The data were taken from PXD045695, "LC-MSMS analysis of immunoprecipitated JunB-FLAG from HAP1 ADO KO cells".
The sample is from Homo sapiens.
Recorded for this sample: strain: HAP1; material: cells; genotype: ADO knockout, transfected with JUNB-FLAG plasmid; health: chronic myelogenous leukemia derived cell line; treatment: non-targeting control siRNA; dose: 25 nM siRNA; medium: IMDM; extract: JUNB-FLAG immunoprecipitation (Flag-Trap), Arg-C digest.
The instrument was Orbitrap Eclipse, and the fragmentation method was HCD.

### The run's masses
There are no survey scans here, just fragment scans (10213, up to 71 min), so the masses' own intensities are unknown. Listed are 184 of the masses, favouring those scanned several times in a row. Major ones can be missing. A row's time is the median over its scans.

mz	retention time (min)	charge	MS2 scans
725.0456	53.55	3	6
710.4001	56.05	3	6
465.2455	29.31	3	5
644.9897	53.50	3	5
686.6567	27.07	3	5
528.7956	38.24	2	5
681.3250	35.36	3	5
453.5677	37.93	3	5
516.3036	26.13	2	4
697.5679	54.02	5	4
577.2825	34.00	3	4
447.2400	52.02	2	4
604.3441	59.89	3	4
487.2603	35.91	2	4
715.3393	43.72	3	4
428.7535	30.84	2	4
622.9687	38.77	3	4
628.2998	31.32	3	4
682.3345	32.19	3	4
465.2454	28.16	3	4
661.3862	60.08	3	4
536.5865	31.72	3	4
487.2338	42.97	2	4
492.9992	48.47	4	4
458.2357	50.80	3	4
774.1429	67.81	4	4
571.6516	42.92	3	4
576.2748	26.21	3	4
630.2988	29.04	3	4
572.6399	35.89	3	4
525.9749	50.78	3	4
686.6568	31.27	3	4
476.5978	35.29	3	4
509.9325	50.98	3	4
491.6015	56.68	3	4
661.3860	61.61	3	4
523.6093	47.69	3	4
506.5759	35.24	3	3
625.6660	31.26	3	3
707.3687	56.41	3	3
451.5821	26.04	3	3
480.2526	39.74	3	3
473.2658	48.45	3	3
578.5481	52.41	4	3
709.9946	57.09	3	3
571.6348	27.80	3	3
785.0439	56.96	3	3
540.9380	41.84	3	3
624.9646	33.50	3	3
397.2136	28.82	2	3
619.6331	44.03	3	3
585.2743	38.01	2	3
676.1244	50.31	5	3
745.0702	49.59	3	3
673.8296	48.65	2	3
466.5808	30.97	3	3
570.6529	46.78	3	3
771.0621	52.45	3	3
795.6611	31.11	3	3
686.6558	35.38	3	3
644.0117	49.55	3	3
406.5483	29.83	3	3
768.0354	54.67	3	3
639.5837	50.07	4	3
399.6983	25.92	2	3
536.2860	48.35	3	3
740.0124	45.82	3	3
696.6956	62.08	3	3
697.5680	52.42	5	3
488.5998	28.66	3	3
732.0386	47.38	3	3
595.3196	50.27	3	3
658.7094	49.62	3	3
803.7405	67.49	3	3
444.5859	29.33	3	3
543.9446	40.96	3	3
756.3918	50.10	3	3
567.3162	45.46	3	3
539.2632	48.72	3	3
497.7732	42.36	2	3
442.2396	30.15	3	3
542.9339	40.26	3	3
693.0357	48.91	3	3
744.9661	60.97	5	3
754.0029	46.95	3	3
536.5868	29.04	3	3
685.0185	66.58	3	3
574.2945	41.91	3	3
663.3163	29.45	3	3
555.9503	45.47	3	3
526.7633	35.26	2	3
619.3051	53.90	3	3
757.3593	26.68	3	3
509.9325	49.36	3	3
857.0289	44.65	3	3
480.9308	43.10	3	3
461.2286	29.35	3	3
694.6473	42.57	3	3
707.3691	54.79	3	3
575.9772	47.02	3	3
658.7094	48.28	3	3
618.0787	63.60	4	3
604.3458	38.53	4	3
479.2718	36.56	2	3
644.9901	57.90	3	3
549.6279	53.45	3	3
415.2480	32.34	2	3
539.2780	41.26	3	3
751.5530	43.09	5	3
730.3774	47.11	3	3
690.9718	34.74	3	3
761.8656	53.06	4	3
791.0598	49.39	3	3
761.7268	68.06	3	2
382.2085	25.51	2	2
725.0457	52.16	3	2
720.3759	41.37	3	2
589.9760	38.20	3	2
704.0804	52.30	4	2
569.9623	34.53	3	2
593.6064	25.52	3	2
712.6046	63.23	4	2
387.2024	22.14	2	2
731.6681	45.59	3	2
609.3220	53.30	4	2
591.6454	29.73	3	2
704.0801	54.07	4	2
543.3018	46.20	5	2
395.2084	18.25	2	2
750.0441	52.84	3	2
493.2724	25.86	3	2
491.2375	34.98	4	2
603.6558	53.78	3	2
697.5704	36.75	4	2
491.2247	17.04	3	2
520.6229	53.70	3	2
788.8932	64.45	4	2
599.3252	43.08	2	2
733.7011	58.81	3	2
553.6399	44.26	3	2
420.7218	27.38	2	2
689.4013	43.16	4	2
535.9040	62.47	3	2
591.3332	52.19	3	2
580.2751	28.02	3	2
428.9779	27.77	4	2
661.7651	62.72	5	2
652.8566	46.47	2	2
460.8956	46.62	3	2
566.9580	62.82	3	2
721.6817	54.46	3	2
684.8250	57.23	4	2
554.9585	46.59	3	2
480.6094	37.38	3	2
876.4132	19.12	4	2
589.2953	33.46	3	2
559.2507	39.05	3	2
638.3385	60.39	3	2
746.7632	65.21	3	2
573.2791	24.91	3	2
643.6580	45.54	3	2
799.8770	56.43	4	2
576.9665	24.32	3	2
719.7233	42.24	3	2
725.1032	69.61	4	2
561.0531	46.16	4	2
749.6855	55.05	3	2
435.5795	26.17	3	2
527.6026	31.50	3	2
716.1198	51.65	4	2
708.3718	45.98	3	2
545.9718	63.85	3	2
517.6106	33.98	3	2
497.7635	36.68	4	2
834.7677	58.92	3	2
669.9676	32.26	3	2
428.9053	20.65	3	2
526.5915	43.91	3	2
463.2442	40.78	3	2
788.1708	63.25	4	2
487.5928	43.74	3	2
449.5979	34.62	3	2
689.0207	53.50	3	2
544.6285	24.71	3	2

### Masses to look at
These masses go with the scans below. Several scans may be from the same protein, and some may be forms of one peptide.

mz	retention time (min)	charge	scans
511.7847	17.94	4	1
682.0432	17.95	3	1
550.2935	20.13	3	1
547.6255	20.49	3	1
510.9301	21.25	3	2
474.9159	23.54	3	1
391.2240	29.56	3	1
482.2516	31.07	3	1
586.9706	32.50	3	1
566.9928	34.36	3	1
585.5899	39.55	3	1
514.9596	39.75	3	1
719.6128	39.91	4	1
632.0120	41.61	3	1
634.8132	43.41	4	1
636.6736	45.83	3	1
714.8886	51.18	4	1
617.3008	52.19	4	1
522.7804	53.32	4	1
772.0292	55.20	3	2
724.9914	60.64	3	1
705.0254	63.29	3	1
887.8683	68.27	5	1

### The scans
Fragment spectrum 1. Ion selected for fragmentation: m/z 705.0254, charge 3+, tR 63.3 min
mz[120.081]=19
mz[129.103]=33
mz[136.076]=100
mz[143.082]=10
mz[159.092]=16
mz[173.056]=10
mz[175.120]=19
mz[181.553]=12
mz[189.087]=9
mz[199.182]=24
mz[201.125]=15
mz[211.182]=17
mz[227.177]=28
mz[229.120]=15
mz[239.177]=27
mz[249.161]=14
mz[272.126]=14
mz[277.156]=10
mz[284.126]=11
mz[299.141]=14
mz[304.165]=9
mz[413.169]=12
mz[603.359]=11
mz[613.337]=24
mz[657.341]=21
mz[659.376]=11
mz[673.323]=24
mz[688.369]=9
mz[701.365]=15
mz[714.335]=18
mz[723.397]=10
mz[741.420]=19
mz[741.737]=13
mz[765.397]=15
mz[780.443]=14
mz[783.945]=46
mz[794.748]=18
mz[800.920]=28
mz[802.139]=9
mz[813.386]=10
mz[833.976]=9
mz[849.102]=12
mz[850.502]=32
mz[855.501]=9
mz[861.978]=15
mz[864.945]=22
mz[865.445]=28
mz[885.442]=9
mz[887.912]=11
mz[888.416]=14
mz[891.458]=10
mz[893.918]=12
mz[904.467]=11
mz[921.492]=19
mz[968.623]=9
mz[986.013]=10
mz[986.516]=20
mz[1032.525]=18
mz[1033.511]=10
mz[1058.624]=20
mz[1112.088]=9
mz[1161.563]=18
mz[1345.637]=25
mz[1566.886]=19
Labelled peaks: y14^2+ isotope 865.445; y13^2+ 800.920; y14^2+ 864.945; y16^2+ isotope 986.516; y1 175.120; y15^2+ 921.492; immonium W 159.092; y12^2+ 765.397; y11^2+ 701.365; b3 272.126; b2 143.082; y16^2+ 986.013; y6 688.369; y2 304.165
Putative IDs:
1. AAELQAQWERLEALAEER (firm, 99%)

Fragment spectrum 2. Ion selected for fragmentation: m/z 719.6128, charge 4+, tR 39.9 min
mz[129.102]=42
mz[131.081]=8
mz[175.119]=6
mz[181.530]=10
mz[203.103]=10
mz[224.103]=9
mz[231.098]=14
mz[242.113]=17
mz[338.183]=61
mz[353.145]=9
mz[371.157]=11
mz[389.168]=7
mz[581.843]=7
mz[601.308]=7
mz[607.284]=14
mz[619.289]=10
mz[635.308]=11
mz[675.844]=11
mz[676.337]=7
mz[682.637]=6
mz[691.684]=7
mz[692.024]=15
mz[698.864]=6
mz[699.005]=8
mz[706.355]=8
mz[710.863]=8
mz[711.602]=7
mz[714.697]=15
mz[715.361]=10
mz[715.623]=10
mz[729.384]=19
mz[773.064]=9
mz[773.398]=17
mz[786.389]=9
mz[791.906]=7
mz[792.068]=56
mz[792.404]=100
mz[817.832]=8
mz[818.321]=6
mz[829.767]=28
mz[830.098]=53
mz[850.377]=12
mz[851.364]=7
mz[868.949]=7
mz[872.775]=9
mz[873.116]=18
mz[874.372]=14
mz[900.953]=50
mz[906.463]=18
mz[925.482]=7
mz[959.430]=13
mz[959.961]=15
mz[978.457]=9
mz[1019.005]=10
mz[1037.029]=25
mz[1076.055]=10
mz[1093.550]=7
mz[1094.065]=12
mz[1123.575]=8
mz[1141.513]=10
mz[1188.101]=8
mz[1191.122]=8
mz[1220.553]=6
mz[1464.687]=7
Labelled peaks: y21^3+ isotope 792.404; y2 338.183; y21^3+ 792.068; y22^3+ isotope 830.098; y15^2+ 900.953; y22^3+ 829.767; y18^2+ 1037.029; y19^3+ 729.384; y24^3+ 906.463; y23^3+ isotope 873.116; y20^3+ isotope 773.398; b3-18 242.113; y18^3+ isotope 692.024; y5 607.284; int TE 231.098; y7 850.377; y11-18^2+ 675.844; y10^2+ 635.308; b4-18 371.157; y9 1141.513; prec-17^4+ 715.361; int TT 203.103; y20^3+ 773.064; y8 978.457; y23^3+ 872.775; a2 131.081; y11-17^2+ 676.337; b4 389.168; y18^3+ 691.684; y19^2+ 1093.550; y1 175.119
Putative IDs:
1. GTTEIGMIGSKPFSTVKYKNEGPDYR (firm, 99%)

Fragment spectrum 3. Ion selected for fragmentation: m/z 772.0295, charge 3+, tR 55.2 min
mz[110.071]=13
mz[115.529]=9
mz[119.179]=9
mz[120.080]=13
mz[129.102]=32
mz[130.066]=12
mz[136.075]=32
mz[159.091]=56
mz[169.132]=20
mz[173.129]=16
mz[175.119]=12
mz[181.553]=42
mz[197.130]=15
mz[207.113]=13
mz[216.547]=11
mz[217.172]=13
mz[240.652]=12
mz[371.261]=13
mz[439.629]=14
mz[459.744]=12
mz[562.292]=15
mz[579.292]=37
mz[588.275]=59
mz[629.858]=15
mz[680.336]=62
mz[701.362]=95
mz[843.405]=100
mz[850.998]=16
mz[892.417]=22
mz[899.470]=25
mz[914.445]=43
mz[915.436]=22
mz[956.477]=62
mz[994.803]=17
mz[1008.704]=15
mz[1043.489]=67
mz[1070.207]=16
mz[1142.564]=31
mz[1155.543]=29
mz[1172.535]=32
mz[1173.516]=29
Labelled peaks: y7 843.405; b6 701.362; y9 1043.489; y6 680.336; b9 956.477; b5 588.275; immonium W 159.091; y8 914.445; y5 579.292; y10 1172.535; immonium Y 136.075; b10 1142.564; b8 899.470; immonium F 120.080; y1 175.119
Putative IDs:
1. RQSTDLPTGWEEAYTFEGAR (firm, 99%)

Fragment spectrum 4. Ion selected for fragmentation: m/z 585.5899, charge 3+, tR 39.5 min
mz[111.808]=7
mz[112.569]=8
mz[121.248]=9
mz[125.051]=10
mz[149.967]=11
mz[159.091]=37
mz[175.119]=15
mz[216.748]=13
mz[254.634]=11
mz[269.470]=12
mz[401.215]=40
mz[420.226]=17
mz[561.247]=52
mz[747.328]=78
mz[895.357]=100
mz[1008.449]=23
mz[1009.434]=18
Labelled peaks: b9 895.357; y5 747.328; y4 561.247; y3 401.215; immonium W 159.091; b10 1008.449; y1 175.119
Putative IDs:
1. SGRDSGYGDIWC(cam)PER (good, 90%)

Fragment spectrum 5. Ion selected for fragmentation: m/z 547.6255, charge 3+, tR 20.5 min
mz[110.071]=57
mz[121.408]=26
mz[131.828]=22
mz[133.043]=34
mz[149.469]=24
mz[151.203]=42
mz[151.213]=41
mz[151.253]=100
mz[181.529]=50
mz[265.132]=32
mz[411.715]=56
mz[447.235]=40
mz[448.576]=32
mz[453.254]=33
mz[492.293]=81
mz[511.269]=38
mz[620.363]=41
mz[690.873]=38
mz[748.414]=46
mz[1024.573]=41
Labelled peaks: y4 492.293; immonium H 110.071; b7^2+ 411.715; y6 748.414; y5 620.363; b8^2+ 447.235; b9^2+ 511.269
Putative IDs:
1. HKKNQDAAQQFLGR (good, 90%)

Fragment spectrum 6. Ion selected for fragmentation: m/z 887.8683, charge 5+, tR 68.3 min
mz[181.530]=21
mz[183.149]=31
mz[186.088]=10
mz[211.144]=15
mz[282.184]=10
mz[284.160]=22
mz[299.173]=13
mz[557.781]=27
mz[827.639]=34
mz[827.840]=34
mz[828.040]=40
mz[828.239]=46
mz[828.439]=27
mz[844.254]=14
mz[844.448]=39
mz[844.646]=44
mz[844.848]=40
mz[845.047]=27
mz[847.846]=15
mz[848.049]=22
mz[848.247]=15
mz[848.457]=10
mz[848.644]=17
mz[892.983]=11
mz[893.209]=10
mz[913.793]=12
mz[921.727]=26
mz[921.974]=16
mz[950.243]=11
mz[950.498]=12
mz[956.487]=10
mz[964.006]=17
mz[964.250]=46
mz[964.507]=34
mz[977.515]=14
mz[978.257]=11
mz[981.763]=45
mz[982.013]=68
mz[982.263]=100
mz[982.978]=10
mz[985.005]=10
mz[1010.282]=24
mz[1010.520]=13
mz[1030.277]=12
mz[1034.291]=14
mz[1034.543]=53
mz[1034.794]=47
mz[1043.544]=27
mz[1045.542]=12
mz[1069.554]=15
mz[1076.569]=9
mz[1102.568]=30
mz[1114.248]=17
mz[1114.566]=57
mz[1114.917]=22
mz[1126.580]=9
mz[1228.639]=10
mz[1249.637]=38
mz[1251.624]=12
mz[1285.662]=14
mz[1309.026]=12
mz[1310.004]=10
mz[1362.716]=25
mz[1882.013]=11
Labelled peaks: y10 1114.566; y37^5+ 3rd isotope 828.239; y37^5+ 2nd isotope 828.040; y37^5+ 827.639; y37^5+ isotope 827.840; b18^2+ 964.507; y10^2+ 557.781; b3-18 284.160; y38^5+ isotope 848.049; y29^3+ 1114.248; y19^2+ 1069.554; y38^5+ 2nd isotope 848.247; y38^5+ 847.846; y24^3+ 913.793; y11 1251.624; y25^3+ 956.487
Putative IDs:
1. LSTPIAGLDNINVFLKAC(cam)EQIGLKEAQLFHPGDLQDLSNR (tentative, 60%)
2. something unlisted (tentative, 40%)

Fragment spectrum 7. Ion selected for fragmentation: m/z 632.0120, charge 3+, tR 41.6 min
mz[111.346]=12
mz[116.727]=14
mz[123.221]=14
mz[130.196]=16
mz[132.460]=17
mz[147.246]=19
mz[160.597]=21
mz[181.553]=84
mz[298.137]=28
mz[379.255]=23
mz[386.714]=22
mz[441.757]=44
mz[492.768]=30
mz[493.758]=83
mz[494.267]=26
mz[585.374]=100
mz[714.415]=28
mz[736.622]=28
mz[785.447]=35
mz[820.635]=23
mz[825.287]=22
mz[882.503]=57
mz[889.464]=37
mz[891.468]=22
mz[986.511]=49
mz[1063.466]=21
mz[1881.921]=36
Labelled peaks: y5 585.374; y8 882.503; y8^2+ 441.757; y7 785.447; y6 714.415; int PAE 298.137
Putative IDs:
1. LAGPGC(cam)KAGLSPAEPLLSR (tentative, 60%)
2. something unlisted (tentative, 40%)

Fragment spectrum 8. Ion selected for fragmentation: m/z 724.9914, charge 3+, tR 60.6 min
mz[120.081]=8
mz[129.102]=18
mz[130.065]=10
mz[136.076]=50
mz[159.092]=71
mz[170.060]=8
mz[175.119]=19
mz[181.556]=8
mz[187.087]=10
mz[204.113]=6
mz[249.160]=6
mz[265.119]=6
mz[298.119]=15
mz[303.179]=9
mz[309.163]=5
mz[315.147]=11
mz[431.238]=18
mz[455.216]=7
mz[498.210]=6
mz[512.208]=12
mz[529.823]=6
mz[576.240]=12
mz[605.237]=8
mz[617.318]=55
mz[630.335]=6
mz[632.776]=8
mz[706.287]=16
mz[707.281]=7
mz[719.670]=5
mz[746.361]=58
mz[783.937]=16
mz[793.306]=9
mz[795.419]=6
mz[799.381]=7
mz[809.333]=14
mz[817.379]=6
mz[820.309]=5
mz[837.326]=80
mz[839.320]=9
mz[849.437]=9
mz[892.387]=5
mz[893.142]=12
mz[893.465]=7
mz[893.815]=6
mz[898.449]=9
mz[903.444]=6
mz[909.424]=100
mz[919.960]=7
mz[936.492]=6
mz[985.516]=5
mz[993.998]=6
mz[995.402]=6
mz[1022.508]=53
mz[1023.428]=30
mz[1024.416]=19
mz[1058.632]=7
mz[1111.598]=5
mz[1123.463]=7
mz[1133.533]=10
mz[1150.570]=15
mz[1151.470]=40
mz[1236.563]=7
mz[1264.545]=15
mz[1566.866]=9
Labelled peaks: y6 909.424; b7 837.326; immonium W 159.092; y5 746.361; y4 617.318; y7 1022.508; immonium Y 136.076; b9 1151.470; y1 175.119; y3 431.238; b6 706.287; b10 1264.545; y8 1150.570; a7 809.333; b8^2+ 512.208; b9^2+ 576.240; int WQ 315.147; y8-17 1133.533; y2 303.179; b10^2+ 632.776; b5 605.237; a9 1123.463; y6^2+ 455.216; a10 1236.563; b7-17 820.309; y4^2+ 309.163
Putative IDs:
1. SMRDDTMWQLYEWQQR (firm, 99%)

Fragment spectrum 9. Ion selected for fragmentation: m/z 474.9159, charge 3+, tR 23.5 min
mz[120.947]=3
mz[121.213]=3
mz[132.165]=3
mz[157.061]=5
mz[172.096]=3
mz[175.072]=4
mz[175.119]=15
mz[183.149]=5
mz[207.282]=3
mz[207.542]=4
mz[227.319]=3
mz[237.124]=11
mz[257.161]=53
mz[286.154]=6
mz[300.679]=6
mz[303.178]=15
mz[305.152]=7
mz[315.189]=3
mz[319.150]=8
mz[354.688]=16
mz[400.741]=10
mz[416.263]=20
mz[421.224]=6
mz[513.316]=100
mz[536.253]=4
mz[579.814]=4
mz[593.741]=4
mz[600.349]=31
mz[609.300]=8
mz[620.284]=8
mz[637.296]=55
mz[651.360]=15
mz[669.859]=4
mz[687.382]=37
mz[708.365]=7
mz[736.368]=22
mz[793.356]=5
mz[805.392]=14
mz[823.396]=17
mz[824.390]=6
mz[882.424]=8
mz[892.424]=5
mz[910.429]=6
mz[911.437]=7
Labelled peaks: y4 513.316; b5 637.296; y4^2+ 257.161; y6 687.382; y5 600.349; b6 736.368; y3 416.263; b7 823.396; y1 175.119; y2 303.178; b7-18 805.392; a2 237.124; b5^2+ 319.150; a5 609.300; a6 708.365; b8 isotope 911.437; b8 910.429; b3 421.224; y5^2+ 300.679; y2-17 286.154; int SS-18 157.061; b8-18 892.424; y10^2+ 579.814; int SS 175.072
Putative IDs:
1. TYRSEVSSPIQR (firm, 99%)

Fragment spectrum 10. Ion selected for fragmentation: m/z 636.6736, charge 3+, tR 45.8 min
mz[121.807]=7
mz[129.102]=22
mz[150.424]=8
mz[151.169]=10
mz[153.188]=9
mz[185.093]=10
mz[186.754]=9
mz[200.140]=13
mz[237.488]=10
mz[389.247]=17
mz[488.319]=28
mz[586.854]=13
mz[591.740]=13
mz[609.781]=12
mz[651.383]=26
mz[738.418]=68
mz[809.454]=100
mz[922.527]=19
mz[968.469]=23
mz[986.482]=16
Labelled peaks: y7 809.454; y6 738.418; y4 488.319; y5 651.383; b10-18 968.469; y8 922.527; y3 389.247; b10 986.482; b2 200.140; int SP 185.093
Putative IDs:
1. AKSPTPESSTIASYVTLR (good, 90%)

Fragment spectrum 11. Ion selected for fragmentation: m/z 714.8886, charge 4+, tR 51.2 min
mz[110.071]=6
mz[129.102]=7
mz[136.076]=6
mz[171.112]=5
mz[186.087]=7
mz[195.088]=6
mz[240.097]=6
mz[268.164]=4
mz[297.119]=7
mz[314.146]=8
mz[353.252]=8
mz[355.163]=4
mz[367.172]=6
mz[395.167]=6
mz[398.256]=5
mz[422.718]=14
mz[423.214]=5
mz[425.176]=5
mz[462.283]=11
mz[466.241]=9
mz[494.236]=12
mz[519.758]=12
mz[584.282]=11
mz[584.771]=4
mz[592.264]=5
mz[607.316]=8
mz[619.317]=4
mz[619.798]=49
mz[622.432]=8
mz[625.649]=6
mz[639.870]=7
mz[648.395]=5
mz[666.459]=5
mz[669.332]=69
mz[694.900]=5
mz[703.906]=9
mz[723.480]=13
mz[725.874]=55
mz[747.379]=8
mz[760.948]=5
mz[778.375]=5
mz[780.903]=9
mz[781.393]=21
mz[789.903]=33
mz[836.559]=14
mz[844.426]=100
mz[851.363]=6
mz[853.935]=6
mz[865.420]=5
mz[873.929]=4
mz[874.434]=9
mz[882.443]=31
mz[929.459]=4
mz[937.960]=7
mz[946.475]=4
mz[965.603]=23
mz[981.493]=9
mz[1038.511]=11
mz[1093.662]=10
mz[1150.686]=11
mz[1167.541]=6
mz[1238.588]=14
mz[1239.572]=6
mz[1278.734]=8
Labelled peaks: y9 844.426; y14^2+ 669.332; y15^2+ 725.874; y13^2+ 619.798; y16^2+ 789.903; y18^2+ 882.443; b9 965.603; y16-17^2+ 781.393; y9^2+ 422.718; b8 836.559; y13 1238.588; b7 723.480; y11^2+ 519.758; b11 1150.686; y12^2+ 584.282; y11 1038.511; b10 1093.662; y10 981.493; b13^2+ 703.906; y16-18^2+ 780.903; y18-17^2+ isotope 874.434; b6 622.432; y8 747.379; int QGQ 314.146; b12 1278.734; b12^2+ 639.870; y19-17^2+ 937.960; int QG 186.087; y17^2+ 853.935; int AEGH 395.167; immonium H 110.071; y12 1167.541; int GH 195.088; b13-18^2+ 694.900; int PLKLTL 666.459; b2 171.112; y18-17^2+ 873.929; y6 619.317; b3 268.164; y19^2+ 946.475
Putative IDs:
1. LGPLKLTLEQGQQLVAEGHPGASQASAR (firm, 99%)

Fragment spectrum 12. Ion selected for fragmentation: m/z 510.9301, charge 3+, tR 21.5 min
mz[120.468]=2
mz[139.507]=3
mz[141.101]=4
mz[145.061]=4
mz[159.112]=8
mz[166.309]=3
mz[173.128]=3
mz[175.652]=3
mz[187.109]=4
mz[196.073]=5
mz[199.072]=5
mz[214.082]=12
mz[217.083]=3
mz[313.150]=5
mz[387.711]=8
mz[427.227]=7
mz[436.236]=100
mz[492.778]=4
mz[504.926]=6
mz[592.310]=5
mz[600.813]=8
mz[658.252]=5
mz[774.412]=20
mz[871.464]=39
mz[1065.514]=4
Labelled peaks: y8^2+ 436.236; y8 871.464; y7 774.412; b3-18 214.082; y7^2+ 387.711; int SV-28 159.112; y11^2+ 600.813; y8-18^2+ 427.227; prec-18^3+ 504.926; int ES-18 199.072; b4-18 313.150; y9^2+ 492.778; b2 145.061; int SV 187.109; int ES 217.083
Putative IDs:
1. GSSVESLPPTSEGKR (good, 90%)

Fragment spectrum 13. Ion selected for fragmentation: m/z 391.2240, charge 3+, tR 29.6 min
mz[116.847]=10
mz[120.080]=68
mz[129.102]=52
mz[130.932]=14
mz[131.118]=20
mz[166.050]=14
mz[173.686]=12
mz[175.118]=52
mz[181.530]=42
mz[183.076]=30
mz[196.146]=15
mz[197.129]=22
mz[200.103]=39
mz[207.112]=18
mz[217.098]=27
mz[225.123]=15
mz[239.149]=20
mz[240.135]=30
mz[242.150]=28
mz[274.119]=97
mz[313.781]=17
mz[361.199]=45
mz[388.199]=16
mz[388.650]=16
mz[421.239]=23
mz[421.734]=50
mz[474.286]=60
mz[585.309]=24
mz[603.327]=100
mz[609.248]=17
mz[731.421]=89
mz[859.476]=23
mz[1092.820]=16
Labelled peaks: y4 603.327; y5 731.421; y3 474.286; y1 175.118; y6-17^2+ 421.734; y2 361.199; b2 200.103; b2-17 183.076; int QI 242.150; y4-18 585.309; y6 859.476; y6-18^2+ 421.239
Putative IDs:
1. AQIQKELWR (firm, 99%)

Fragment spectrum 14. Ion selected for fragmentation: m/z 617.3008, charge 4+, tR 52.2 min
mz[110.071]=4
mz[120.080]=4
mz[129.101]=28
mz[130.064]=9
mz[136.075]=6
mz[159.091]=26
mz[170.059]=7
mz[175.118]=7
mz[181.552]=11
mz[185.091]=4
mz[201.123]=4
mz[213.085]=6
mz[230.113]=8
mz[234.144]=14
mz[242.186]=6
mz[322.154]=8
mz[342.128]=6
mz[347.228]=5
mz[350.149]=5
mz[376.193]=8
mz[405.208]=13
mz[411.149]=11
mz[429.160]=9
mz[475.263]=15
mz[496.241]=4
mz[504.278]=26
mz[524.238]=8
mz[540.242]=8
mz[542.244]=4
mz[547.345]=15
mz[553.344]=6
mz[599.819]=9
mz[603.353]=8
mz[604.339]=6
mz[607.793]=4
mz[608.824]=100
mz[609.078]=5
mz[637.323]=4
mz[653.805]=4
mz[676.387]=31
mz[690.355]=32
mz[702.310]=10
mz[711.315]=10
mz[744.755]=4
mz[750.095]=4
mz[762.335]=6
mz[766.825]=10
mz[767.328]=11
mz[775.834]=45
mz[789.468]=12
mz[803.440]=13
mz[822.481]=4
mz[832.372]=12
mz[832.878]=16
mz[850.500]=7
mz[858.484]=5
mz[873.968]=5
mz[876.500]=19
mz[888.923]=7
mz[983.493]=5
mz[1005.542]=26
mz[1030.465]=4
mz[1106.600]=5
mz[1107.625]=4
Labelled peaks: b12^2+ 775.834; y5 690.355; immonium W 159.091; y4 504.278; b13^2+ isotope 832.878; y6 803.440; y3 405.208; b13^2+ 832.372; b12-17^2+ 767.328; b12-18^2+ 766.825; b11-18^2+ 702.310; b11^2+ 711.315; a2 230.113; y1 175.118; b14^2+ 888.923; immonium F 120.080; immonium H 110.071; b10^2+ 653.805
Putative IDs:
1. EQHQFHRDVEDEILWVTER (good, 90%)

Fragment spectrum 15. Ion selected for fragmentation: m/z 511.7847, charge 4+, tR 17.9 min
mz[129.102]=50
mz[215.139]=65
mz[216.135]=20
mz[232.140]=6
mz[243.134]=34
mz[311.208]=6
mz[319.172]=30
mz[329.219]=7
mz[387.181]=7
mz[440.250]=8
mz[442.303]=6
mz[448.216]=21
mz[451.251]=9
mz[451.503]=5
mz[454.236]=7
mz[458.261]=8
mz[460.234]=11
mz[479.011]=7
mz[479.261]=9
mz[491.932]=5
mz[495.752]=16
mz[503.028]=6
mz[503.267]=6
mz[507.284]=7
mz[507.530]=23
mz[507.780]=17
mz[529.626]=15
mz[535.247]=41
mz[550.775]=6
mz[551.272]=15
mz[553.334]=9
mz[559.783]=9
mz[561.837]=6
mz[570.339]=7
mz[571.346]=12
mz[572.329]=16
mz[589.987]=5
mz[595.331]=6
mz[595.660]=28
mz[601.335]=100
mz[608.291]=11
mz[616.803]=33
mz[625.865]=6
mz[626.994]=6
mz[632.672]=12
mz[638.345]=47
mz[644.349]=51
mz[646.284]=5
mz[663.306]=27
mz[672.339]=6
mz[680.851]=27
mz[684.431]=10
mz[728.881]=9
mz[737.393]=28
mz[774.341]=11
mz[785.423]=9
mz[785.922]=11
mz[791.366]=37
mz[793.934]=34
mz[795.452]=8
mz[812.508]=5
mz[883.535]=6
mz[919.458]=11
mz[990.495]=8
Labelled peaks: y16^3+ 601.335; a2 215.139; y17^3+ 644.349; y5 535.247; y7 791.366; b2 243.134; y14^2+ 793.934; y11^2+ 616.803; y3 319.172; y13^2+ 737.393; y6 663.306; y12^2+ 680.851; prec-17^4+ 507.530; y4 448.216; int SK 216.135; prec-17^4+ isotope 507.780; y9^2+ 495.752; y15^3+ 572.329; y10-17^2+ 551.272; y14^3+ 529.626; b5 571.346; y8 919.458; y8^2+ 460.234; y7-17 774.341; y14-17^2+ isotope 785.922; y11-17^2+ 608.291; b6 684.431; b5-18 553.334; y10^2+ 559.783; y13-17^2+ 728.881; y16^4+ 451.251; y14-17^2+ 785.423; b4 458.261; b4-18 440.250; y9 990.495; int SKL 329.219; y12^3+ 454.236; y7-18^2+ 387.181; prec-18^4+ 507.284; y10-18^2+ 550.775; int SKLL 442.303; y12-17^2+ 672.339; int SKL-18 311.208; y2 232.140; y6-17 646.284; y13^3+ 491.932; y16^4+ isotope 451.503
Putative IDs:
1. LESKLLKNQAKQQSESGR (firm, 99%)

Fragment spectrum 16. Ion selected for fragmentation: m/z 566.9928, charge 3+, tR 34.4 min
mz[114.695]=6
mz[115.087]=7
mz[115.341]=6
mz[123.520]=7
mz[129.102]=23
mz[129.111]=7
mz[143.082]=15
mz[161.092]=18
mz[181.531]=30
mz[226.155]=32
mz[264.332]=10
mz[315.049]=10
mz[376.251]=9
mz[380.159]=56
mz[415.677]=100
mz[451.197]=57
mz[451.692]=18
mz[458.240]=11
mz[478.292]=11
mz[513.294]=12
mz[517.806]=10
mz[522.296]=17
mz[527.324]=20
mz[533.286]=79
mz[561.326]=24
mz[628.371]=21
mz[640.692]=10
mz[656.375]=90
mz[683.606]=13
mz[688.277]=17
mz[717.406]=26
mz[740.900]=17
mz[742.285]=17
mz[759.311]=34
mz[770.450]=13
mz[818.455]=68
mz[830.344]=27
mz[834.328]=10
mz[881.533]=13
Labelled peaks: b6 656.375; y4 533.286; y7 818.455; y6 717.406
Putative IDs:
1. RISAVEPKTALPFNR (good, 90%)

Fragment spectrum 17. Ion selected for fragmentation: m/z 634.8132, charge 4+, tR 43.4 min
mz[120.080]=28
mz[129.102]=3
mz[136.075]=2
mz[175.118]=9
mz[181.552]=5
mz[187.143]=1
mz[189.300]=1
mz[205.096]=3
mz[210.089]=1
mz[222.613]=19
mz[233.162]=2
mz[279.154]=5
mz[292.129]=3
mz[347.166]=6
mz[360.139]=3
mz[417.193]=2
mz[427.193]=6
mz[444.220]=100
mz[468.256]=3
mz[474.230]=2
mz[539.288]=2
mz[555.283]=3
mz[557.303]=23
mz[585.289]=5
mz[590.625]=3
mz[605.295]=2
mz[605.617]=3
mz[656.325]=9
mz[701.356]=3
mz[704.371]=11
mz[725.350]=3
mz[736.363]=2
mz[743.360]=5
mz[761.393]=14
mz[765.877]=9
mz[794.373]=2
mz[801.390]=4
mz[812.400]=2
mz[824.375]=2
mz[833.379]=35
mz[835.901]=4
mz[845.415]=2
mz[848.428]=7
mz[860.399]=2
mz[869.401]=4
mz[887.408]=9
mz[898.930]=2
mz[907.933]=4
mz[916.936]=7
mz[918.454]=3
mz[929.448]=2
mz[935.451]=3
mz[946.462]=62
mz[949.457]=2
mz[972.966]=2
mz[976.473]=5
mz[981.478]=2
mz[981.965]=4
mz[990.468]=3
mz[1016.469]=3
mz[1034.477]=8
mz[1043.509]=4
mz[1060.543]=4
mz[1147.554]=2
Labelled peaks: y4 444.220; b8 946.462; b7 833.379; immonium F 120.080; y5 557.303; y4^2+ 222.613; y7 761.393; y6 704.371; y1 175.118; int PKTEEA 656.325; b13^2+ 765.877; y8 848.428; b17^2+ 916.936; y3 347.166; y4-17 427.193; y5^2+ 279.154; int PKTEE 585.289; b14^2+ 801.390; b15-18^2+ 835.901; b17-18^2+ 907.933; b18-17^2+ 981.965; b9 1043.509; b12^2+ 701.356; int SGF 292.129; b4 468.256; b18^2+ 990.468; int TEE 360.139; y9 935.451; b5 555.283; int GF 205.096; b18-18^2+ 981.478; b7^2+ 417.193; b8-17 929.448; immonium Y 136.075; y5-18 539.288
Putative IDs:
1. RPVDSYDIPKTEEASSGFLPGDR (firm, 99%)

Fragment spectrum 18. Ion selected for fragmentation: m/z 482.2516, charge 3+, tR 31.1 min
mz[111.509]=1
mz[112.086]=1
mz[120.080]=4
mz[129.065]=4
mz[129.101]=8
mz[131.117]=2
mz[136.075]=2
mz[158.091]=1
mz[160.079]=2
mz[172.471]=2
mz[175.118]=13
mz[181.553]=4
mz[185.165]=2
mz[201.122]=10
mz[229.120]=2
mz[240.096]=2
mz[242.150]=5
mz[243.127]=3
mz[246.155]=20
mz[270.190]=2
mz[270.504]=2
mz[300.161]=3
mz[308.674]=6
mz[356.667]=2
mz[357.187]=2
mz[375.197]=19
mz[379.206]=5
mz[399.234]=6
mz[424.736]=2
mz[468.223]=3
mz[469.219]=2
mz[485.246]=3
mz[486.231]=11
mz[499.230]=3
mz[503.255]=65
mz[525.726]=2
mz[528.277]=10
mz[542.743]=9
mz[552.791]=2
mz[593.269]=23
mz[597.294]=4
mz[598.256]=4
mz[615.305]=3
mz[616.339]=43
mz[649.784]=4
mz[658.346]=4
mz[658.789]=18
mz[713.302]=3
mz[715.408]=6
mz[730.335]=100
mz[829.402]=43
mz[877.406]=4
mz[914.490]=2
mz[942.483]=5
Labelled peaks: b6 730.335; y4 503.255; y5 616.339; b7 829.402; y2 246.155; y3 375.197; y1 175.118; y4-17 486.231; b4 528.277; y6 715.408; b3 399.234; y5^2+ 308.674; int LQ 242.150; b8 942.483; b5-18 597.294; y4-18^2+ 243.127; y4-18 485.246; b6-17 713.302; y5-17^2+ 300.161; b5 615.305; a8 914.490; b2 270.190; y3-18 357.187; b6-18^2+ 356.667; y1-17 158.091; immonium R-17 112.086
Putative IDs:
1. RLEESDVLQEAR (firm, 99%)

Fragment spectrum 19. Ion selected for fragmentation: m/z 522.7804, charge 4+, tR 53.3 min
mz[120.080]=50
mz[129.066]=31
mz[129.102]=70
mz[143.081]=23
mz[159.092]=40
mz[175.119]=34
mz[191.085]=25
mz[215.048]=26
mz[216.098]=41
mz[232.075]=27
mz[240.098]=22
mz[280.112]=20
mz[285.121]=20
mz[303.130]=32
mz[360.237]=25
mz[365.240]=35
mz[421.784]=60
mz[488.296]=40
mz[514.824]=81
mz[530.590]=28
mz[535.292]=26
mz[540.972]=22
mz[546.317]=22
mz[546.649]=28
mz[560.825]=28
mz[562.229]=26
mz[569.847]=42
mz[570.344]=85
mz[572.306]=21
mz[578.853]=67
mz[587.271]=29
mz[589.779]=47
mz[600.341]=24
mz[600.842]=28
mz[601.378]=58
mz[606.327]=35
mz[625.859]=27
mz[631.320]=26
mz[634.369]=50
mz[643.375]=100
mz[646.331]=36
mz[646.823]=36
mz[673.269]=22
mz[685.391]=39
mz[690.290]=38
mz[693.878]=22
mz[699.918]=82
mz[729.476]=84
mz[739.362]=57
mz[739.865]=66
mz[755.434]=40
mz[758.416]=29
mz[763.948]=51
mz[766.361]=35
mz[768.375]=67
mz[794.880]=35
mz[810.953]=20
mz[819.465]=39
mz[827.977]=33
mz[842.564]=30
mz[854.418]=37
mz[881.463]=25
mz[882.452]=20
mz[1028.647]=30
Labelled peaks: y10^2+ 643.375; y9-17^2+ 570.344; y6 729.476; y11^2+ 699.918; y8^2+ 514.824; y9^2+ 578.853; y7^2+ 421.784; y5 601.378; y12^2+ 763.948; y10-18^2+ 634.369; b2 216.098; y4 488.296; immonium W 159.092; y12-17^2+ 755.434; y13-17^2+ 819.465; b6 690.290; y6^2+ 365.240; y1 175.119; y13^2+ 827.977; b3 303.130; y8 1028.647; y7 842.564; b5 562.229; y3 360.237; b6-17 673.269; b3-18 285.121
Putative IDs:
1. TNSMQQLEQWIKIQKGR (firm, 99%)

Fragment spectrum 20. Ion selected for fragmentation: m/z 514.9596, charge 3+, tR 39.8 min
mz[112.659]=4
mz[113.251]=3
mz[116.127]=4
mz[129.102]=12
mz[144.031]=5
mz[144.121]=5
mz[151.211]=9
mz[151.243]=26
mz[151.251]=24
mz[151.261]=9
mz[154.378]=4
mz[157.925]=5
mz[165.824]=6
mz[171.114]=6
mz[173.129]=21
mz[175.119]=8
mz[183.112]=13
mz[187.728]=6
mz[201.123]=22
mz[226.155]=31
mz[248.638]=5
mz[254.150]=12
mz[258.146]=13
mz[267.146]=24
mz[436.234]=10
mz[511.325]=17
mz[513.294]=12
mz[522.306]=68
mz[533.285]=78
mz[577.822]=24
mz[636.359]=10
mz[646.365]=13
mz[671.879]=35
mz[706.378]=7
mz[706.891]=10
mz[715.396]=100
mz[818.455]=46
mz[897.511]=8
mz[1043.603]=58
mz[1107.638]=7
Labelled peaks: y13^2+ 715.396; y4 533.285; y9^2+ 522.306; y9 1043.603; y7 818.455; y12^2+ 671.879; int PK 226.155; y10-18^2+ 577.822; y4^2+ 267.146; b2 201.123; a2 173.129; int PKTAL 511.325; y5 646.365; int SAV 258.146; b2-18 183.112; b3-18 254.150; y3 436.234; y11^2+ 636.359; y1 175.119; b9 897.511; b11 1107.638; int AV 171.114
Putative IDs:
1. ISAVEPKTALPFNR (firm, 99%)

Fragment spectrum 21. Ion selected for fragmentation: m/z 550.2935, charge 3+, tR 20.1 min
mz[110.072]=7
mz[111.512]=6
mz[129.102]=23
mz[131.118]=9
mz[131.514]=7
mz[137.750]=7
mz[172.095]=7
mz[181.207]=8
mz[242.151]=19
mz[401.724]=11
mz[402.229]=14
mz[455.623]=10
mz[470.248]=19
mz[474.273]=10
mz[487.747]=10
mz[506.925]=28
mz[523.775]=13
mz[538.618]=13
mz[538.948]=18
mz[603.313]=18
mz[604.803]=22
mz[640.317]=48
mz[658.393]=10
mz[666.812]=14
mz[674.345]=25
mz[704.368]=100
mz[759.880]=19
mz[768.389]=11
Labelled peaks: y13^2+ 704.368; y12^2+ 640.317; y6 674.345; y11^2+ 604.803; b2 242.151; y14-17^2+ 759.880; y5 603.313; b10^2+ 523.775; y14^2+ 768.389; y7^2+ 401.724; y4 474.273; y9^2+ 487.747
Putative IDs:
1. LQKAYAGDKAEEIGR (firm, 99%)

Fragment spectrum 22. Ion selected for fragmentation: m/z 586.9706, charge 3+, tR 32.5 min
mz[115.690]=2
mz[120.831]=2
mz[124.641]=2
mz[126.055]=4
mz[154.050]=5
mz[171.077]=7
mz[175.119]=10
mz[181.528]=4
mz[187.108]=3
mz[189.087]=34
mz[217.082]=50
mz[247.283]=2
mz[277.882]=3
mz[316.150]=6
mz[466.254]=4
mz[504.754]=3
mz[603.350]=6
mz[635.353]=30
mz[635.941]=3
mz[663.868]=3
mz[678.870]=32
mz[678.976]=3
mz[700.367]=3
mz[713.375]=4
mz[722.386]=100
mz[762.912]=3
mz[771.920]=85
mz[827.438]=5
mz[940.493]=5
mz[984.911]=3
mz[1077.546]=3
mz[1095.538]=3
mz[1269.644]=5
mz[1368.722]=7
Labelled peaks: y13^2+ 722.386; y14^2+ 771.920; b2 217.082; a2 189.087; y12^2+ 678.870; y11^2+ 635.353; y1 175.119; y5 603.350; b3 316.150; y15-18^2+ 827.438; y13-18^2+ 713.375; y8^2+ 466.254; y14-18^2+ 762.912; y6-18 700.367; int VS 187.108
Putative IDs:
1. SEVSSPIQRGDVTIDR (good, 90%)

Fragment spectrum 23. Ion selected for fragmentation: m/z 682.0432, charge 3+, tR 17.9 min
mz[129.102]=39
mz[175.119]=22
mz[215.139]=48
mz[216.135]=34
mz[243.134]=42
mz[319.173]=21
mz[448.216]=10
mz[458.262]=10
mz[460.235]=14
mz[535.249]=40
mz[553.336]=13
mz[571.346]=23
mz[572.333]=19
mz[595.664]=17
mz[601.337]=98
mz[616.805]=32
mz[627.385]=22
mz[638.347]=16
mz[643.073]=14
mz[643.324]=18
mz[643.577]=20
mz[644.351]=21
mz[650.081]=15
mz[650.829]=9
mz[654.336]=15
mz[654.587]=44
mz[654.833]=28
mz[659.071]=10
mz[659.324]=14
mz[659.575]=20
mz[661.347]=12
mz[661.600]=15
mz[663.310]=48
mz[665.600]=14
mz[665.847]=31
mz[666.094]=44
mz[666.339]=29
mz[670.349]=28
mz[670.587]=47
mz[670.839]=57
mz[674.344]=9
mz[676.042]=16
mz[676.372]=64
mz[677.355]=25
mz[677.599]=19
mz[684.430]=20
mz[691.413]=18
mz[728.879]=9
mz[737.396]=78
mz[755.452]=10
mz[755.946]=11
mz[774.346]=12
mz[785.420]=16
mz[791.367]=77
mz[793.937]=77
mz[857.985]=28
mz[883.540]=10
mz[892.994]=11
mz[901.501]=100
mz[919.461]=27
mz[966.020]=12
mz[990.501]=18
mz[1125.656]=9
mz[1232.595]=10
The same neutral mass as scan 15, at another charge and at about the same time. Recurring here: that scan's y8, y8^2+, y9, y11^2+, y13^2+, y14^2+, y16^3+ and y17^3+.
Labelled peaks: y16^2+ 901.501; y16^3+ 601.337; y13^2+ 737.396; y7 791.367; y14^2+ 793.937; prec-17^3+ 676.372; y6 663.310; a2 215.139; b2 243.134; y5 535.249; int SK 216.135; y11^2+ 616.805; y15^2+ 857.985; y8 919.461; b5 571.346; b11^2+ 627.385; y1 175.119; y17^3+ 644.351; y3 319.173; b6 684.430; b12^2+ 691.413; y9 990.501; y14-17^2+ 785.420; prec-18^3+ 676.042; y8^2+ 460.235; b5-18 553.336; y17^2+ 966.020; y7-17 774.346; y16-17^2+ 892.994; y4 448.216; b4 458.262; y11 1232.595; y13-17^2+ 728.879
Putative IDs:
1. LESKLLKNQAKQQSESGR (firm, 99%)

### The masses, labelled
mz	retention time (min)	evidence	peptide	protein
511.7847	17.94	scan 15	LESKLLKNQAKQQSESGR	MAP3K7
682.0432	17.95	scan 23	LESKLLKNQAKQQSESGR	MAP3K7
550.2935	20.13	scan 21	LQKAYAGDKAEEIGR	SPTBN2
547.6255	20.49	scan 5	HKKNQDAAQQFLGR	SPTBN2
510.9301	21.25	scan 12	GSSVESLPPTSEGKR	MAP3K7
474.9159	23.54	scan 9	TYRSEVSSPIQR	PLEKHA5
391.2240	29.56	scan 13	AQIQKELWR	PLEKHA5
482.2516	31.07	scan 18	RLEESDVLQEAR	TIMM44
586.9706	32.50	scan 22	SEVSSPIQRGDVTIDR	PLEKHA5
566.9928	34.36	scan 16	RISAVEPKTALPFNR	LMO7
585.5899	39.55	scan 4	SGRDSGYGDIWC(cam)PER	LMO7
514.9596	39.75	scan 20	ISAVEPKTALPFNR	LMO7
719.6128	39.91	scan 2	GTTEIGMIGSKPFSTVKYKNEGPDYR	PLEKHA5
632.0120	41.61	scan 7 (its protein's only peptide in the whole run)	LAGPGC(cam)KAGLSPAEPLLSR (uncertain)	MED26, if the peptide is right (rests on one peptide)
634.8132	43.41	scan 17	RPVDSYDIPKTEEASSGFLPGDR	LMO7
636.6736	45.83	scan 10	AKSPTPESSTIASYVTLR	PLEKHA5
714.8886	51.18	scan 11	LGPLKLTLEQGQQLVAEGHPGASQASAR	SPTBN2
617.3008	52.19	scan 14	EQHQFHRDVEDEILWVTER	SPTBN2
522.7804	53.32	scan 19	TNSMQQLEQWIKIQKGR	PLEKHA5
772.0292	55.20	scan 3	RQSTDLPTGWEEAYTFEGAR	PLEKHA5
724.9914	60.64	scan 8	SMRDDTMWQLYEWQQR	PLEKHA5
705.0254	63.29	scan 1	AAELQAQWERLEALAEER	SPTBN2
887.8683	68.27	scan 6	LSTPIAGLDNINVFLKAC(cam)EQIGLKEAQLFHPGDLQDLSNR (uncertain)	LMO7, if the peptide is right

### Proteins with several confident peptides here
- Scans 1, 5, 11, 14 and 21: 5 peptides of Spectrin beta chain, non-erythrocytic 2 (SPTBN2, O15020). These scans cover residues 694-739, 1260-1273, 1489-1507 and 1866-1880 of its 2390 residues.
- Scans 2, 3, 8, 9, 10, 13, 19 and 22: 8 peptides of Pleckstrin homology domain-containing family A member 5 (PLEKHA5, Q9HAU0). These scans cover residues 53-72, 408-424, 494-509, 561-579, 756-764, 780-805 and 853-870 of its 1116 residues.
- Scans 4, 16, 17 and 20: 4 peptides of LIM domain only protein 7 (LMO7, Q8WWI1). These scans cover residues 217-231, 298-312 and 1396-1418 of its 1683 residues. Scan 6 may belong here too.
- Scans 12, 15 and 23: 2 peptides of Mitogen-activated protein kinase kinase kinase 7 (MAP3K7, O43318). These scans cover residues 348-365 and 373-387 of its 606 residues.